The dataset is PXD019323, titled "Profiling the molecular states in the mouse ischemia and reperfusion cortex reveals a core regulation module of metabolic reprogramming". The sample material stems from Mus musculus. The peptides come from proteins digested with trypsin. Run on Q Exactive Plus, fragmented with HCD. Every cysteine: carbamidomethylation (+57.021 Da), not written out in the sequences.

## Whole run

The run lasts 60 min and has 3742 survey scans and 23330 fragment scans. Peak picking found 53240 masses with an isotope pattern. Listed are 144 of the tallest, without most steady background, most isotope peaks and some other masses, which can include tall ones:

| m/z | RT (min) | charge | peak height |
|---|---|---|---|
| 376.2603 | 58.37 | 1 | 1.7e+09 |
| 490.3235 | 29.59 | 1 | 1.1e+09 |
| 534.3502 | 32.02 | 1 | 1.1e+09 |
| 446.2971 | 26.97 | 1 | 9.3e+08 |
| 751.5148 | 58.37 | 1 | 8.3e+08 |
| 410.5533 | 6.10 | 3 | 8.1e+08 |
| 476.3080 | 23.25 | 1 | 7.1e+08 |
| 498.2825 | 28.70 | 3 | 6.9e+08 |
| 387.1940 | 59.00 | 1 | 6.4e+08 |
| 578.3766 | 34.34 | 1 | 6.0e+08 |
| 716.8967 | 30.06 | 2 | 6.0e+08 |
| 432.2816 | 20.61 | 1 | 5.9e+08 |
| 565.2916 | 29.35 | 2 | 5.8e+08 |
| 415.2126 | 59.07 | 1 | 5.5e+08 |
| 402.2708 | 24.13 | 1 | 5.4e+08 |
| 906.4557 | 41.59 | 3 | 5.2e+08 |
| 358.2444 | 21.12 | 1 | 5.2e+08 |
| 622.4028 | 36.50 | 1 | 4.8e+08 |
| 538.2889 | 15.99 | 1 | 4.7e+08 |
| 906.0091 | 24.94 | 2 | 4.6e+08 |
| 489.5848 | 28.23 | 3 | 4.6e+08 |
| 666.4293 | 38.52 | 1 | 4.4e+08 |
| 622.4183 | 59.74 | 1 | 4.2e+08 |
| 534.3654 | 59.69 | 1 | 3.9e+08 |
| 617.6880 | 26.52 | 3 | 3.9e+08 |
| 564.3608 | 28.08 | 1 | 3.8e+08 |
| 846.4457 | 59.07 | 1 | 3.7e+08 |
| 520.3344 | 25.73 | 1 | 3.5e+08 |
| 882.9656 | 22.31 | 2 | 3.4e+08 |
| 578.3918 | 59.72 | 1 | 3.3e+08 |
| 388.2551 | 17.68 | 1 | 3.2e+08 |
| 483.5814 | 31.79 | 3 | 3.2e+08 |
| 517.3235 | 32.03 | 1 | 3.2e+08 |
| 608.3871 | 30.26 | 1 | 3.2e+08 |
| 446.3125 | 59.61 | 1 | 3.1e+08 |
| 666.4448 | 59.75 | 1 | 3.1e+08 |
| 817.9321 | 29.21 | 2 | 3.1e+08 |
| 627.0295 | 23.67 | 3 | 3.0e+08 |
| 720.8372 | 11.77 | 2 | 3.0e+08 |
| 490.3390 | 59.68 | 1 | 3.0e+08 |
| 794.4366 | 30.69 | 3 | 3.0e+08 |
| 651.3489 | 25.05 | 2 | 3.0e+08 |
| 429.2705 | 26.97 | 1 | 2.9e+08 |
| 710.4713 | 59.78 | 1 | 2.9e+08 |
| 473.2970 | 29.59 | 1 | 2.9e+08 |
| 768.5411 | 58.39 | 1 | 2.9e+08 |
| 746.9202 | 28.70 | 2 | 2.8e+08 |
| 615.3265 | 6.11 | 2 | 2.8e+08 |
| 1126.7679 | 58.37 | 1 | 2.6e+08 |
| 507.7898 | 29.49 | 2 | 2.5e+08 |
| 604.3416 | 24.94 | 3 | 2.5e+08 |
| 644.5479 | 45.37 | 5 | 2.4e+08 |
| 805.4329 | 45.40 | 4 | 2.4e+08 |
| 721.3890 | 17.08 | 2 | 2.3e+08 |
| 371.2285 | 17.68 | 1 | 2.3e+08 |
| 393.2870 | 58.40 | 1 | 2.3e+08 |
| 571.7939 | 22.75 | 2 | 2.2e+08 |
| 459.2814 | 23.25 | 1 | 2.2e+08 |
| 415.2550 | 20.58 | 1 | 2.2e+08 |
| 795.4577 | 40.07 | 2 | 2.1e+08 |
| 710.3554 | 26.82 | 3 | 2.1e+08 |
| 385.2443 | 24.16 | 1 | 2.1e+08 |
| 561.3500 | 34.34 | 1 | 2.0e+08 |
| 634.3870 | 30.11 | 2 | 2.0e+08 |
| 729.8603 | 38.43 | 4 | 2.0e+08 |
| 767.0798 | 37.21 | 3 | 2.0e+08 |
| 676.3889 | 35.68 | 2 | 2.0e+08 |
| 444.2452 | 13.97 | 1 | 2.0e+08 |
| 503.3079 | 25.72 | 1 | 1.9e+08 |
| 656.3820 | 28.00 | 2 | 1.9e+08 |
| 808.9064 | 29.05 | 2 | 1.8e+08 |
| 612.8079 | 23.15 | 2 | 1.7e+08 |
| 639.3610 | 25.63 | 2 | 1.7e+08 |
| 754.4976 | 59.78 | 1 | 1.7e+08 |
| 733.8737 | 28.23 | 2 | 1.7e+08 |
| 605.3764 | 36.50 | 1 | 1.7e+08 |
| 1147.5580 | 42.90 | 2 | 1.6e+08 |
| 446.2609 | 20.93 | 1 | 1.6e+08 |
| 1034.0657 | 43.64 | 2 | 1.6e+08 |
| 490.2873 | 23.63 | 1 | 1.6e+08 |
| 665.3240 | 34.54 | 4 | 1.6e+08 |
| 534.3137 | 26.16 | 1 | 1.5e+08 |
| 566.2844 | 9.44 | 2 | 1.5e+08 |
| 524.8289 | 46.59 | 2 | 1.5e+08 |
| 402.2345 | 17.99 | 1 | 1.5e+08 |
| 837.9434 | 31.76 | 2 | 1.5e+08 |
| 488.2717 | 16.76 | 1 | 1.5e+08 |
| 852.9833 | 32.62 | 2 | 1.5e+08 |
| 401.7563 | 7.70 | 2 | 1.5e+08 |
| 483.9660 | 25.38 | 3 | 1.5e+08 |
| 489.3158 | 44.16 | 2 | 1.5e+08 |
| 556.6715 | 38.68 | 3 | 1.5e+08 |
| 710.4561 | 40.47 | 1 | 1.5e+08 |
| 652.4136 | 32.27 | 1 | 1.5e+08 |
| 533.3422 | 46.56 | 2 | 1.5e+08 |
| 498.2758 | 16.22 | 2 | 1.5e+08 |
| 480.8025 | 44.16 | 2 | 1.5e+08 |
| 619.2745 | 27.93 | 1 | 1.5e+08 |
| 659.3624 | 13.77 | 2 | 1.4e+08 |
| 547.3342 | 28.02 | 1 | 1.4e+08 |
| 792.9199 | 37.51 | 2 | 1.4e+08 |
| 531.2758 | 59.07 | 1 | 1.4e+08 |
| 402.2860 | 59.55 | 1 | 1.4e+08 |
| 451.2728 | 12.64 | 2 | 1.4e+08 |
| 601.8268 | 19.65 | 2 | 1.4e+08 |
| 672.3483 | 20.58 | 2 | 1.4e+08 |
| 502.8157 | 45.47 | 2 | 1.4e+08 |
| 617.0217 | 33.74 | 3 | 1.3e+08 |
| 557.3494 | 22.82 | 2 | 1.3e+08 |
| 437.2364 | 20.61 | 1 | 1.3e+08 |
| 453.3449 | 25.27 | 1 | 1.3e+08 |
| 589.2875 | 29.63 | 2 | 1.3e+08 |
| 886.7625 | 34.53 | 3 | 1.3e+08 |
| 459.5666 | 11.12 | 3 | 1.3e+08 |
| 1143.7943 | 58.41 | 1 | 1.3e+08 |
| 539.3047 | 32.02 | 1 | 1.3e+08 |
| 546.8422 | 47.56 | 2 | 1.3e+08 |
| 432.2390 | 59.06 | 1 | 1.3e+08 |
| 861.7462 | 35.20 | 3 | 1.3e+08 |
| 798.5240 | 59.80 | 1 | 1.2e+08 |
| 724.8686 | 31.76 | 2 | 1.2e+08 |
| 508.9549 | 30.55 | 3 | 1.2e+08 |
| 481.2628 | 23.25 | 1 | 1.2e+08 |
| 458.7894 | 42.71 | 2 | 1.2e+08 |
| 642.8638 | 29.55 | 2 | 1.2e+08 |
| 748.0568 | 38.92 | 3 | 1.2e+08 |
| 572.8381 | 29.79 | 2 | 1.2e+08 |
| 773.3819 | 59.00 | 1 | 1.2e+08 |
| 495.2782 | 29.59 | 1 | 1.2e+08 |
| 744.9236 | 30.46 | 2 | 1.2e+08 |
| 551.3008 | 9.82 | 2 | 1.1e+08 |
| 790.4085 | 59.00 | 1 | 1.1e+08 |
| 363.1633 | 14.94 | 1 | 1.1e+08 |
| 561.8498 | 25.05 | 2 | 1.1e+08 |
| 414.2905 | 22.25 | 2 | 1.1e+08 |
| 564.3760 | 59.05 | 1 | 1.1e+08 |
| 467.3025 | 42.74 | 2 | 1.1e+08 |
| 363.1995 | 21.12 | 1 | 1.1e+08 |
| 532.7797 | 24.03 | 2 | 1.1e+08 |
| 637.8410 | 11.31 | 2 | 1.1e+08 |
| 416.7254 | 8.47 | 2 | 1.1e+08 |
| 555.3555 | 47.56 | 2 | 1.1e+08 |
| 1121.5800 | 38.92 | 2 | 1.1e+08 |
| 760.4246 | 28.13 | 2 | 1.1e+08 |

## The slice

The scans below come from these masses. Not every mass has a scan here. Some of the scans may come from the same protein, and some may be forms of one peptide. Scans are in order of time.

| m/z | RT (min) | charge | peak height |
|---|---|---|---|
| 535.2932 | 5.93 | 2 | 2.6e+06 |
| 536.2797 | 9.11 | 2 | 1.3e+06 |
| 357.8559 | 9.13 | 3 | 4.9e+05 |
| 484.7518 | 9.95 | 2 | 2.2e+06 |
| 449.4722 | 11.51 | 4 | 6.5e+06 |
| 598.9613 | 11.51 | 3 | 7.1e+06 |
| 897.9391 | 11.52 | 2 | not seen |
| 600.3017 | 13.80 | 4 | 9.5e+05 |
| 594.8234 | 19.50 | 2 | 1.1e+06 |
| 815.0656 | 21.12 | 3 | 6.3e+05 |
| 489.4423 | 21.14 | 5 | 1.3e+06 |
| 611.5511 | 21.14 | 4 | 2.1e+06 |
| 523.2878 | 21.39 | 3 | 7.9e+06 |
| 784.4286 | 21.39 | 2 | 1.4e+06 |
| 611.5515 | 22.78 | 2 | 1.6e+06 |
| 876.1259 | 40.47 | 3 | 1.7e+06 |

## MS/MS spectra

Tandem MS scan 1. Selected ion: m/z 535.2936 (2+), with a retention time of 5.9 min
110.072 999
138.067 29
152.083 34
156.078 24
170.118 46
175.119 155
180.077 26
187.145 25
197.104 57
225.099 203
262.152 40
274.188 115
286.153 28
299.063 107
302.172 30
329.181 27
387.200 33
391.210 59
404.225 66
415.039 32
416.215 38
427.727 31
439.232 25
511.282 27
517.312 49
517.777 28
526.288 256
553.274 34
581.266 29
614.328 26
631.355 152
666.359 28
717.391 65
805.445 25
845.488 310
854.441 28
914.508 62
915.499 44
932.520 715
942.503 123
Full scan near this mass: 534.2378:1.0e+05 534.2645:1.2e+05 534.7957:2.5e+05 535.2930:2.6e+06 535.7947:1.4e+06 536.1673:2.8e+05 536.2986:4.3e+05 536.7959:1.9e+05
Peak assignments: 175.119 (y1); 404.225 (y3); 517.312 (y4); 631.355 (y5); 845.488 (y6); 932.520 (y7); 225.099 (b2); 439.232 (b3); 553.274 (b4); 666.359 (b5); 286.153 (y2-NH3); 387.200 (y3-NH3); 614.328 (y5-NH3); 914.508 (y7-H2O); 915.499 (y7-NH3); 197.104 (a2); 526.288 (p-H2O++); 302.172 (int(SK[+86.0368])); 329.181 (int(K[+86.0368]N)); 416.215 (int(SK[+86.0368]N)); 110.072 (imm(H))
Candidate: HSK[+86.0368]NITQR [90%]
Source protein: Stress-associated endoplasmic reticulum protein 1 (Serp1, Q9Z1W5) (or a close relative)

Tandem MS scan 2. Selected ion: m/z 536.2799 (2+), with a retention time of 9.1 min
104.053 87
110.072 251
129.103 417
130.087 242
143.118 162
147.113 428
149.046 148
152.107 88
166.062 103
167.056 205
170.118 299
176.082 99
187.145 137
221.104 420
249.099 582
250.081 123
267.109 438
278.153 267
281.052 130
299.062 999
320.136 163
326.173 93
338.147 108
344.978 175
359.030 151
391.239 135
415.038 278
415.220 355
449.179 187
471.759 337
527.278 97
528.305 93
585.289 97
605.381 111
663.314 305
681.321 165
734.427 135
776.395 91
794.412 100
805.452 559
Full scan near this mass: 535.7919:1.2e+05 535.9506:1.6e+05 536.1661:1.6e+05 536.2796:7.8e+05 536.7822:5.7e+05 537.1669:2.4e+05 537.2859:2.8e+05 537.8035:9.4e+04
Peak assignments: 147.113 (y1); 278.153 (y2); 391.239 (y3); 805.452 (y6); 471.759 (y7++); 267.109 (b2); 338.147 (b3); 681.321 (b5); 794.412 (b6); 129.103 (y1-H2O); 130.087 (y1-NH3); 249.099 (b2-H2O); 320.136 (b3-H2O); 449.179 (b4-H2O); 663.314 (b5-H2O); 776.395 (b6-H2O); 527.278 (p-H2O++); 415.220 (int(AEK[+86.0368])); 528.305 (int(AEK[+86.0368]L)); 104.053 (imm(M)); 110.072 (imm(H))
Candidate: EHAEK[+86.0368]LMK [90%]
Source protein: Ferritin heavy chain (Fth1, P09528) (or a close relative)

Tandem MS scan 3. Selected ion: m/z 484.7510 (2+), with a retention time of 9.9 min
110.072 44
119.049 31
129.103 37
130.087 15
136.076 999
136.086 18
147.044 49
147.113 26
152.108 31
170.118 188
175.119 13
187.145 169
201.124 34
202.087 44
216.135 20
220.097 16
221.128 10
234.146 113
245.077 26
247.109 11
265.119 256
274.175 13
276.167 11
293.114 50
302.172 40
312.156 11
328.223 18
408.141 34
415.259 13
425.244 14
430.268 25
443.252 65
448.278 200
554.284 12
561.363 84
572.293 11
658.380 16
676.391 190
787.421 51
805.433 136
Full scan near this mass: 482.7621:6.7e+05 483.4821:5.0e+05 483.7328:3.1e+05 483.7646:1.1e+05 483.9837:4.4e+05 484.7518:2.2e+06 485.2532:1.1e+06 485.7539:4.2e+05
Peak assignments: 147.113 (y1); 234.146 (y2); 448.278 (y3); 561.363 (y4); 676.391 (y5); 805.433 (y6); 293.114 (b2); 408.141 (b3); 129.103 (y1-H2O); 130.087 (y1-NH3); 216.135 (y2-H2O); 430.268 (y3-H2O); 658.380 (y5-H2O); 787.421 (y6-H2O); 265.119 (a2); 245.077 (int(ED)); 274.175 (int(K[+86.0368]S-CO)); 302.172 (int(K[+86.0368]S)); 328.223 (int(IK[+86.0368])); 415.259 (int(IK[+86.0368]S)); 443.252 (int(DIK[+86.0368])); 572.293 (int(EDIK[+86.0368])); 136.076 (imm(Y))
Candidate: YEDIK[+86.0368]SK [90%]
Source protein: Neuronal membrane glycoprotein M6-a (Gpm6a, P35802)

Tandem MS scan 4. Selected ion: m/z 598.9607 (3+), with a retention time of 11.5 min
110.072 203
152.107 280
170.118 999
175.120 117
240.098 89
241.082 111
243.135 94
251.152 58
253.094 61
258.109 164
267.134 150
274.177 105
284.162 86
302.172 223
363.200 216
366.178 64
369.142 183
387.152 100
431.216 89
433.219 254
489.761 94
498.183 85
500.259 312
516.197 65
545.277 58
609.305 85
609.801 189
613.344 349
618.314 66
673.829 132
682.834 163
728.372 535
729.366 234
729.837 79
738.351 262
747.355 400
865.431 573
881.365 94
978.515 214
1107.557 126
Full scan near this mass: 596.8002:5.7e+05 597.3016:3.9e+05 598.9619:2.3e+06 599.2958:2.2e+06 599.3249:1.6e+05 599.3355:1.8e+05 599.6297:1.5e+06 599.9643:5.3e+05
Peak assignments: 175.120 (y1); 363.200 (y3); 500.259 (y4); 613.344 (y5); 728.372 (y6); 865.431 (y7); 433.219 (y7++); 978.515 (y8); 489.761 (y8++); 1107.557 (y9); 618.314 (y10++); 682.834 (y11++); 747.355 (y12++); 302.172 (b2); 431.216 (b3); 545.277 (y9-H2O++); 609.305 (y10-H2O++); 609.801 (y10-NH3++); 673.829 (y11-H2O++); 738.351 (y12-H2O++); 284.162 (b2-H2O); 274.177 (a2); 240.098 (int(EQ-H2O)); 243.135 (int(EL)); 251.152 (int(LH)); 253.094 (int(HD)); 258.109 (int(EQ)); 366.178 (int(LHD)); 369.142 (int(EEQ-H2O)); 387.152 (int(EEQ)); 516.197 (int(EEQE)); 110.072 (imm(H))
Candidate: SK[+86.0368]EEQELHDIHSTR [90%]
Source protein: Neuronal membrane glycoprotein M6-a (Gpm6a, P35802)

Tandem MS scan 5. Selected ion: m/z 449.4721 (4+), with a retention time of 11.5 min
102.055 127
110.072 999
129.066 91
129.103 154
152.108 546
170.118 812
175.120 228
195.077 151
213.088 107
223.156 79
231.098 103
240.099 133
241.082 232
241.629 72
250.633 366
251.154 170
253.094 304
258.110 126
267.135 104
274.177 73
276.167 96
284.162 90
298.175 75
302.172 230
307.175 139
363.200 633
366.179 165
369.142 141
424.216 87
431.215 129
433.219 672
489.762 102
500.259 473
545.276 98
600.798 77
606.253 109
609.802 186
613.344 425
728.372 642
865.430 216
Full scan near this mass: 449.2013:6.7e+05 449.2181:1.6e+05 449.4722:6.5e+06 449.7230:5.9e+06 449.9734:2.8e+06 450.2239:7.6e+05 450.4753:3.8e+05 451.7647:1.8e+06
The same neutral mass as scan 4, at another charge and at about the same time. The peaks in common include scan 4's y1, y3, y4, y5, y6, y7, y7++ and y8++.
Peak assignments: 175.120 (y1); 276.167 (y2); 363.200 (y3); 500.259 (y4); 250.633 (y4++); 613.344 (y5); 307.175 (y5++); 728.372 (y6); 865.430 (y7); 433.219 (y7++); 489.762 (y8++); 302.172 (b2); 431.215 (b3); 241.629 (y4-H2O++); 424.216 (y7-H2O++); 545.276 (y9-H2O++); 609.802 (y10-NH3++); 284.162 (b2-H2O); 274.177 (a2); 240.099 (int(EQ-H2O)); 253.094 (int(HD)); 258.110 (int(EQ)); 366.179 (int(LHD)); 102.055 (imm(E)); 110.072 (imm(H))
Candidate: SK[+86.0368]EEQELHDIHSTR [90%]
Source protein: Neuronal membrane glycoprotein M6-a (Gpm6a, P35802)

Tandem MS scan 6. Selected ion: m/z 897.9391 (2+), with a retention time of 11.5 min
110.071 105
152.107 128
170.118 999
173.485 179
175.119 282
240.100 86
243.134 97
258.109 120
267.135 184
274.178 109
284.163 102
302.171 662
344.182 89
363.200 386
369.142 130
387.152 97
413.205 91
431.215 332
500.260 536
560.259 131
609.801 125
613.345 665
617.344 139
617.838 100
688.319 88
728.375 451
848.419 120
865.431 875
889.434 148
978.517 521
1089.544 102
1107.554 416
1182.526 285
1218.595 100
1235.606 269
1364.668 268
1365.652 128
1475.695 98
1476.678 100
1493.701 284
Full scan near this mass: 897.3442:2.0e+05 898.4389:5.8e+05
The same neutral mass as scan 4, in a different charge state and at about the same time. Shared peaks include scan 4's y1, y3, y4, y5, y6, y7, y8 and y9.
Peak assignments: 175.119 (y1); 363.200 (y3); 500.260 (y4); 613.345 (y5); 728.375 (y6); 865.431 (y7); 978.517 (y8); 1107.554 (y9); 1235.606 (y10); 1364.668 (y11); 1493.701 (y12); 302.171 (b2); 431.215 (b3); 560.259 (b4); 688.319 (b5); 1182.526 (b9); 1089.544 (y9-H2O); 1218.595 (y10-NH3); 609.801 (y10-NH3++); 1475.695 (y12-H2O); 1476.678 (y12-NH3); 284.163 (b2-H2O); 413.205 (b3-H2O); 274.178 (a2); 889.434 (p-NH3++); 240.100 (int(EQ-H2O)); 243.134 (int(EL)); 258.109 (int(EQ)); 344.182 (int(K[+86.0368]E)); 369.142 (int(EEQ-H2O)); 387.152 (int(EEQ)); 110.071 (imm(H))
Candidate: SK[+86.0368]EEQELHDIHSTR [90%]
Source protein: Neuronal membrane glycoprotein M6-a (Gpm6a, P35802)

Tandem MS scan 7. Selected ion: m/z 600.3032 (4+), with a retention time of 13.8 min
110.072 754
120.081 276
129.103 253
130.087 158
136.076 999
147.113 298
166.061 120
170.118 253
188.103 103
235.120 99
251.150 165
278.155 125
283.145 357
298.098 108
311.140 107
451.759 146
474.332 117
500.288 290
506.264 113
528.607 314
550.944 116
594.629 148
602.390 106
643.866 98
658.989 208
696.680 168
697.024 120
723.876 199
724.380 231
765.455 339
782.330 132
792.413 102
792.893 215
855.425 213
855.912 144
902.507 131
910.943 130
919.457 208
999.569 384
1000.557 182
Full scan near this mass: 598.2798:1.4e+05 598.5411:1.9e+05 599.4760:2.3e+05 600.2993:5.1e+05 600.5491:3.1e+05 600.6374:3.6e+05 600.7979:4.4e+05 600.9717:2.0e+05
Peak assignments: 147.113 (y1); 278.155 (y2); 855.425 (y13++); 919.457 (y14++); 658.989 (y15+++); 696.680 (y16+++); 311.140 (b2); 129.103 (y1-H2O); 130.087 (y1-NH3); 910.943 (y14-NH3++); 283.145 (a2); 251.150 (int(LH)); 110.072 (imm(H)); 120.081 (imm(F)); 136.076 (imm(Y))
Candidate: YFLHQSHEEREHAEK[+86.0368]LMK [30%]; or anything else [70%]
Source protein: Ferritin heavy chain (Fth1, P09528), if the peptide is right

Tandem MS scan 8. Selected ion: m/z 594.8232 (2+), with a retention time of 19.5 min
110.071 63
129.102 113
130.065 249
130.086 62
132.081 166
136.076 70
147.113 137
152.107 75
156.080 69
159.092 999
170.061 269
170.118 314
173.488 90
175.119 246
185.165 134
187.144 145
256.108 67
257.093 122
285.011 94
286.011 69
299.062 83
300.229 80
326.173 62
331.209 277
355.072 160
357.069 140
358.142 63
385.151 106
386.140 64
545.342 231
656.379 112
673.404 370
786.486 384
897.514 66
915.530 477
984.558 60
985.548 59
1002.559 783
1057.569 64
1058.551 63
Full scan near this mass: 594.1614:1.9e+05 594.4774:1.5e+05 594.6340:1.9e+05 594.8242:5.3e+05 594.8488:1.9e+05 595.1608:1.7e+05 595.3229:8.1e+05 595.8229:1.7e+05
Peak assignments: 175.119 (y1); 331.209 (y3); 545.342 (y4); 673.404 (y5); 786.486 (y6); 915.530 (y7); 1002.559 (y8); 656.379 (y5-NH3); 897.514 (y7-H2O); 984.558 (y8-H2O); 256.108 (b2-H2O); 385.151 (b3-H2O); 159.092 (imm(W))
Candidate: WSEIQK[+86.0368]GVR [90%]
Source protein: N-acylneuraminate cytidylyltransferase (Cmas, Q99KK2)

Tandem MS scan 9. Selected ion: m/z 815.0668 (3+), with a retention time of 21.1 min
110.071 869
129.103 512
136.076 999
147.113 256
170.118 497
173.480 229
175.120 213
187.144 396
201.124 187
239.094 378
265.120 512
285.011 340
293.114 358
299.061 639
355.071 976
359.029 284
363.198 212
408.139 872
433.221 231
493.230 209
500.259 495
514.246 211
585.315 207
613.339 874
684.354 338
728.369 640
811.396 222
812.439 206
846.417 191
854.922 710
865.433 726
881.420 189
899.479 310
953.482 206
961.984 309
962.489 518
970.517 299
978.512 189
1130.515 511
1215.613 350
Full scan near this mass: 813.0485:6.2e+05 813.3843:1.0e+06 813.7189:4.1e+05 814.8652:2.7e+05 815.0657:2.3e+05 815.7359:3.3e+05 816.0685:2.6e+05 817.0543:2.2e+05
Against scan 6, this peptide measures about 648.31 Da heavier. Recurring here: scan 6's y1, y3, y4, y5, y6, y7 and y8.
Peak assignments: 175.120 (y1); 363.198 (y3); 500.259 (y4); 613.339 (y5); 728.369 (y6); 865.433 (y7); 433.221 (y7++); 978.512 (y8); 811.396 (y13++); 854.922 (y14++); 961.984 (y15++); 293.114 (b2); 408.139 (b3); 846.417 (y14-NH3++); 953.482 (y15-NH3++); 265.120 (a2); 110.071 (imm(H)); 136.076 (imm(Y)); 962.489 (y15++ iso1)
Candidate: YEDIK[+86.0368]SKEEQELHDIHSTR [90%]
Source protein: Neuronal membrane glycoprotein M6-a (Gpm6a, P35802)

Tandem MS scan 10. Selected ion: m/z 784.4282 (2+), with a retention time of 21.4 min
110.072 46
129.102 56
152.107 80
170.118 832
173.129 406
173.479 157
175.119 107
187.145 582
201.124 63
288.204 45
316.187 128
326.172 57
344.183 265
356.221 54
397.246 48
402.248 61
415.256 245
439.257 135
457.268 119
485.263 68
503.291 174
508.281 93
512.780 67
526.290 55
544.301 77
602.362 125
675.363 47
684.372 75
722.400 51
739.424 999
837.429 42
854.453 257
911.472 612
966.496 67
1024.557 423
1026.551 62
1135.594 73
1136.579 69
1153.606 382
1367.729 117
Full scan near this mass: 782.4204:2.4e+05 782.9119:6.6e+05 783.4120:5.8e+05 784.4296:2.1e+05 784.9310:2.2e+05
Peak assignments: 175.119 (y1); 288.204 (y2); 402.248 (y3); 503.291 (y4); 602.362 (y5); 739.424 (y6); 854.453 (y7); 911.472 (y8); 1024.557 (y9); 512.780 (y9++); 1153.606 (y10); 1367.729 (y11); 684.372 (y11++); 201.124 (b2); 415.256 (b3); 544.301 (b4); 966.496 (b8); 722.400 (y6-NH3); 837.429 (y7-NH3); 1135.594 (y10-H2O); 1136.579 (y10-NH3); 675.363 (y11-H2O++); 397.246 (b3-H2O); 526.290 (b4-H2O); 173.129 (a2); 316.187 (int(K[+86.0368]E-CO)); 326.172 (int(K[+86.0368]E-H2O)); 344.183 (int(K[+86.0368]E)); 439.257 (int(IK[+86.0368]E-H2O)); 457.268 (int(IK[+86.0368]E)); 110.072 (imm(H))
Candidate: SIK[+86.0368]ELGDHVTNLR [90%]
Source protein: Ferritin heavy chain (Fth1, P09528)

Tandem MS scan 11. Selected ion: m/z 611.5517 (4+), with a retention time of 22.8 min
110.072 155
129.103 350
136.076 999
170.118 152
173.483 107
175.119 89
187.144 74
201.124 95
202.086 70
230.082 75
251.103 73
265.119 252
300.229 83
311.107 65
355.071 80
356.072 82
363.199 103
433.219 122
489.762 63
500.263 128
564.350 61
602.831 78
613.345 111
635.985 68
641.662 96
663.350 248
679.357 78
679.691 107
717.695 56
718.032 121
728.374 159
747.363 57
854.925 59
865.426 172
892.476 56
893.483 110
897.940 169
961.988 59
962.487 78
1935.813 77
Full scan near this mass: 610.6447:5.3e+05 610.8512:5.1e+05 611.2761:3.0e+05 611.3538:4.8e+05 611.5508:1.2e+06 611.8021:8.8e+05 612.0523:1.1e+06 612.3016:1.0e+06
The same neutral mass as scan 9, at another charge, but 2 min later. A modification may sit on another residue here, which would move the fragments between the two sites. Shared peaks include that scan's y1, y3, y4, y5, y6, y7, y7++ and y15++.
Peak assignments: 175.119 (y1); 363.199 (y3); 500.263 (y4); 613.345 (y5); 728.374 (y6); 865.426 (y7); 433.219 (y7++); 489.762 (y8++); 747.363 (y12++); 897.940 (y14++); 961.988 (y15++); 641.662 (y15+++); 679.357 (y16+++); 717.695 (y17+++); 265.119 (a2); 110.072 (imm(H)); 136.076 (imm(Y)); 679.691 (y16+++ iso1); 718.032 (y17+++ iso1); 962.487 (y15++ iso1)
Candidate: YEDIKSK[+86.0368]EEQELHDIHSTR [55%]; or YEDIK[+86.0368]SKEEQELHDIHSTR [35%]
Localization is not certain.
Source protein: Neuronal membrane glycoprotein M6-a (Gpm6a, P35802)

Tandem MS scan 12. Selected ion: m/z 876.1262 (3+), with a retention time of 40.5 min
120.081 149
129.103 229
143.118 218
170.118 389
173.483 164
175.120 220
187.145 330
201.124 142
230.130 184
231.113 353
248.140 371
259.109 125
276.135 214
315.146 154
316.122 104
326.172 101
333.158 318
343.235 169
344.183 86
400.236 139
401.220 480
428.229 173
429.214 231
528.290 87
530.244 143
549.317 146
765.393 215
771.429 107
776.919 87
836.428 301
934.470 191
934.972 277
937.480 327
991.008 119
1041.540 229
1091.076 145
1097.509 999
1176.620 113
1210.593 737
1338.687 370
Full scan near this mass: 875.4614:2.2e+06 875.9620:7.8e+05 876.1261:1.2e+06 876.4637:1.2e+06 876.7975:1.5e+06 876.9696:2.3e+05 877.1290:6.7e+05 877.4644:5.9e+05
Peak assignments: 175.120 (y1); 549.317 (y4); 765.393 (y6); 836.428 (y7); 937.480 (y8); 1097.509 (y9); 1210.593 (y10); 1338.687 (y11); 776.919 (y12++); 934.470 (y15++); 991.008 (y16++); 1041.540 (y17++); 1091.076 (y18++); 276.135 (b2); 333.158 (b3); 259.109 (b2-NH3); 315.146 (b3-H2O); 428.229 (b4-H2O); 429.214 (b4-NH3); 528.290 (b5-NH3); 248.140 (a2); 201.124 (int(VT)); 326.172 (int(EK[+86.0368]-H2O)); 343.235 (int(K[+86.0368]K)); 344.183 (int(EK[+86.0368])); 530.244 (int(GEEK[+86.0368])); 120.081 (imm(F)); 934.972 (y15++ iso1)
Candidate: QFGIVTIGEEK[+86.0368]KICTASENFLR [70%]; or QFGIVTIGEEKK[+86.0368]ICTASENFLR [20%]
Localization is not certain.
Source protein: Neuronal membrane glycoprotein M6-a (Gpm6a, P35802)

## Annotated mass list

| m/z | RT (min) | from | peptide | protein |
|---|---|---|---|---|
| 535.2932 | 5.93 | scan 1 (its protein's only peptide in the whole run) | HSK[+86.0368]NITQR | Serp1 (or a close relative) (rests on one peptide) |
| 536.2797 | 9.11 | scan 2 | EHAEK[+86.0368]LMK | Fth1 (or a close relative) |
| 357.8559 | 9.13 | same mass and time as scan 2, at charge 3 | EHAEK[+86.0368]LMK | Fth1 (or a close relative) |
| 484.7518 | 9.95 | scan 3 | YEDIK[+86.0368]SK | Gpm6a |
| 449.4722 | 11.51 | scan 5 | SK[+86.0368]EEQELHDIHSTR | Gpm6a |
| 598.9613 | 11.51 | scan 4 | SK[+86.0368]EEQELHDIHSTR | Gpm6a |
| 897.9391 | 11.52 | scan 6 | SK[+86.0368]EEQELHDIHSTR | Gpm6a |
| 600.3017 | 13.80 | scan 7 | YFLHQSHEEREHAEK[+86.0368]LMK (only a guess) | Fth1, if the peptide is right |
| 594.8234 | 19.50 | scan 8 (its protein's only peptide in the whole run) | WSEIQK[+86.0368]GVR | Cmas (rests on one peptide) |
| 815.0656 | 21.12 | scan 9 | YEDIK[+86.0368]SKEEQELHDIHSTR | Gpm6a |
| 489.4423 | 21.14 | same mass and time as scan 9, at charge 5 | YEDIK[+86.0368]SKEEQELHDIHSTR | Gpm6a |
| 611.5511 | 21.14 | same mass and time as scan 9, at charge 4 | YEDIK[+86.0368]SKEEQELHDIHSTR | Gpm6a |
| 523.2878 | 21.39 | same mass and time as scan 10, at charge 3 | SIK[+86.0368]ELGDHVTNLR | Fth1 |
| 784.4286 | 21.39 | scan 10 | SIK[+86.0368]ELGDHVTNLR | Fth1 |
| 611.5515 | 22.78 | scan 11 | YEDIKSK[+86.0368]EEQELHDIHSTR (site uncertain) | Gpm6a |
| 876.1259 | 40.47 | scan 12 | QFGIVTIGEEK[+86.0368]KICTASENFLR (site uncertain) | Gpm6a |

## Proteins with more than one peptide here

- Scans 2 and 10: 2 peptides of Ferritin heavy chain (Fth1, P09528). These scans cover residues 65-72 and 145-157 of its 182 residues. 1 of the peptides could also come from a close relative. Scan 7 may belong here too.
- Scans 3, 4, 5, 6, 9, 11 and 12: 4 peptides of Neuronal membrane glycoprotein M6-a (Gpm6a, P35802). These scans cover residues 179-200 and 251-269 of its 278 residues.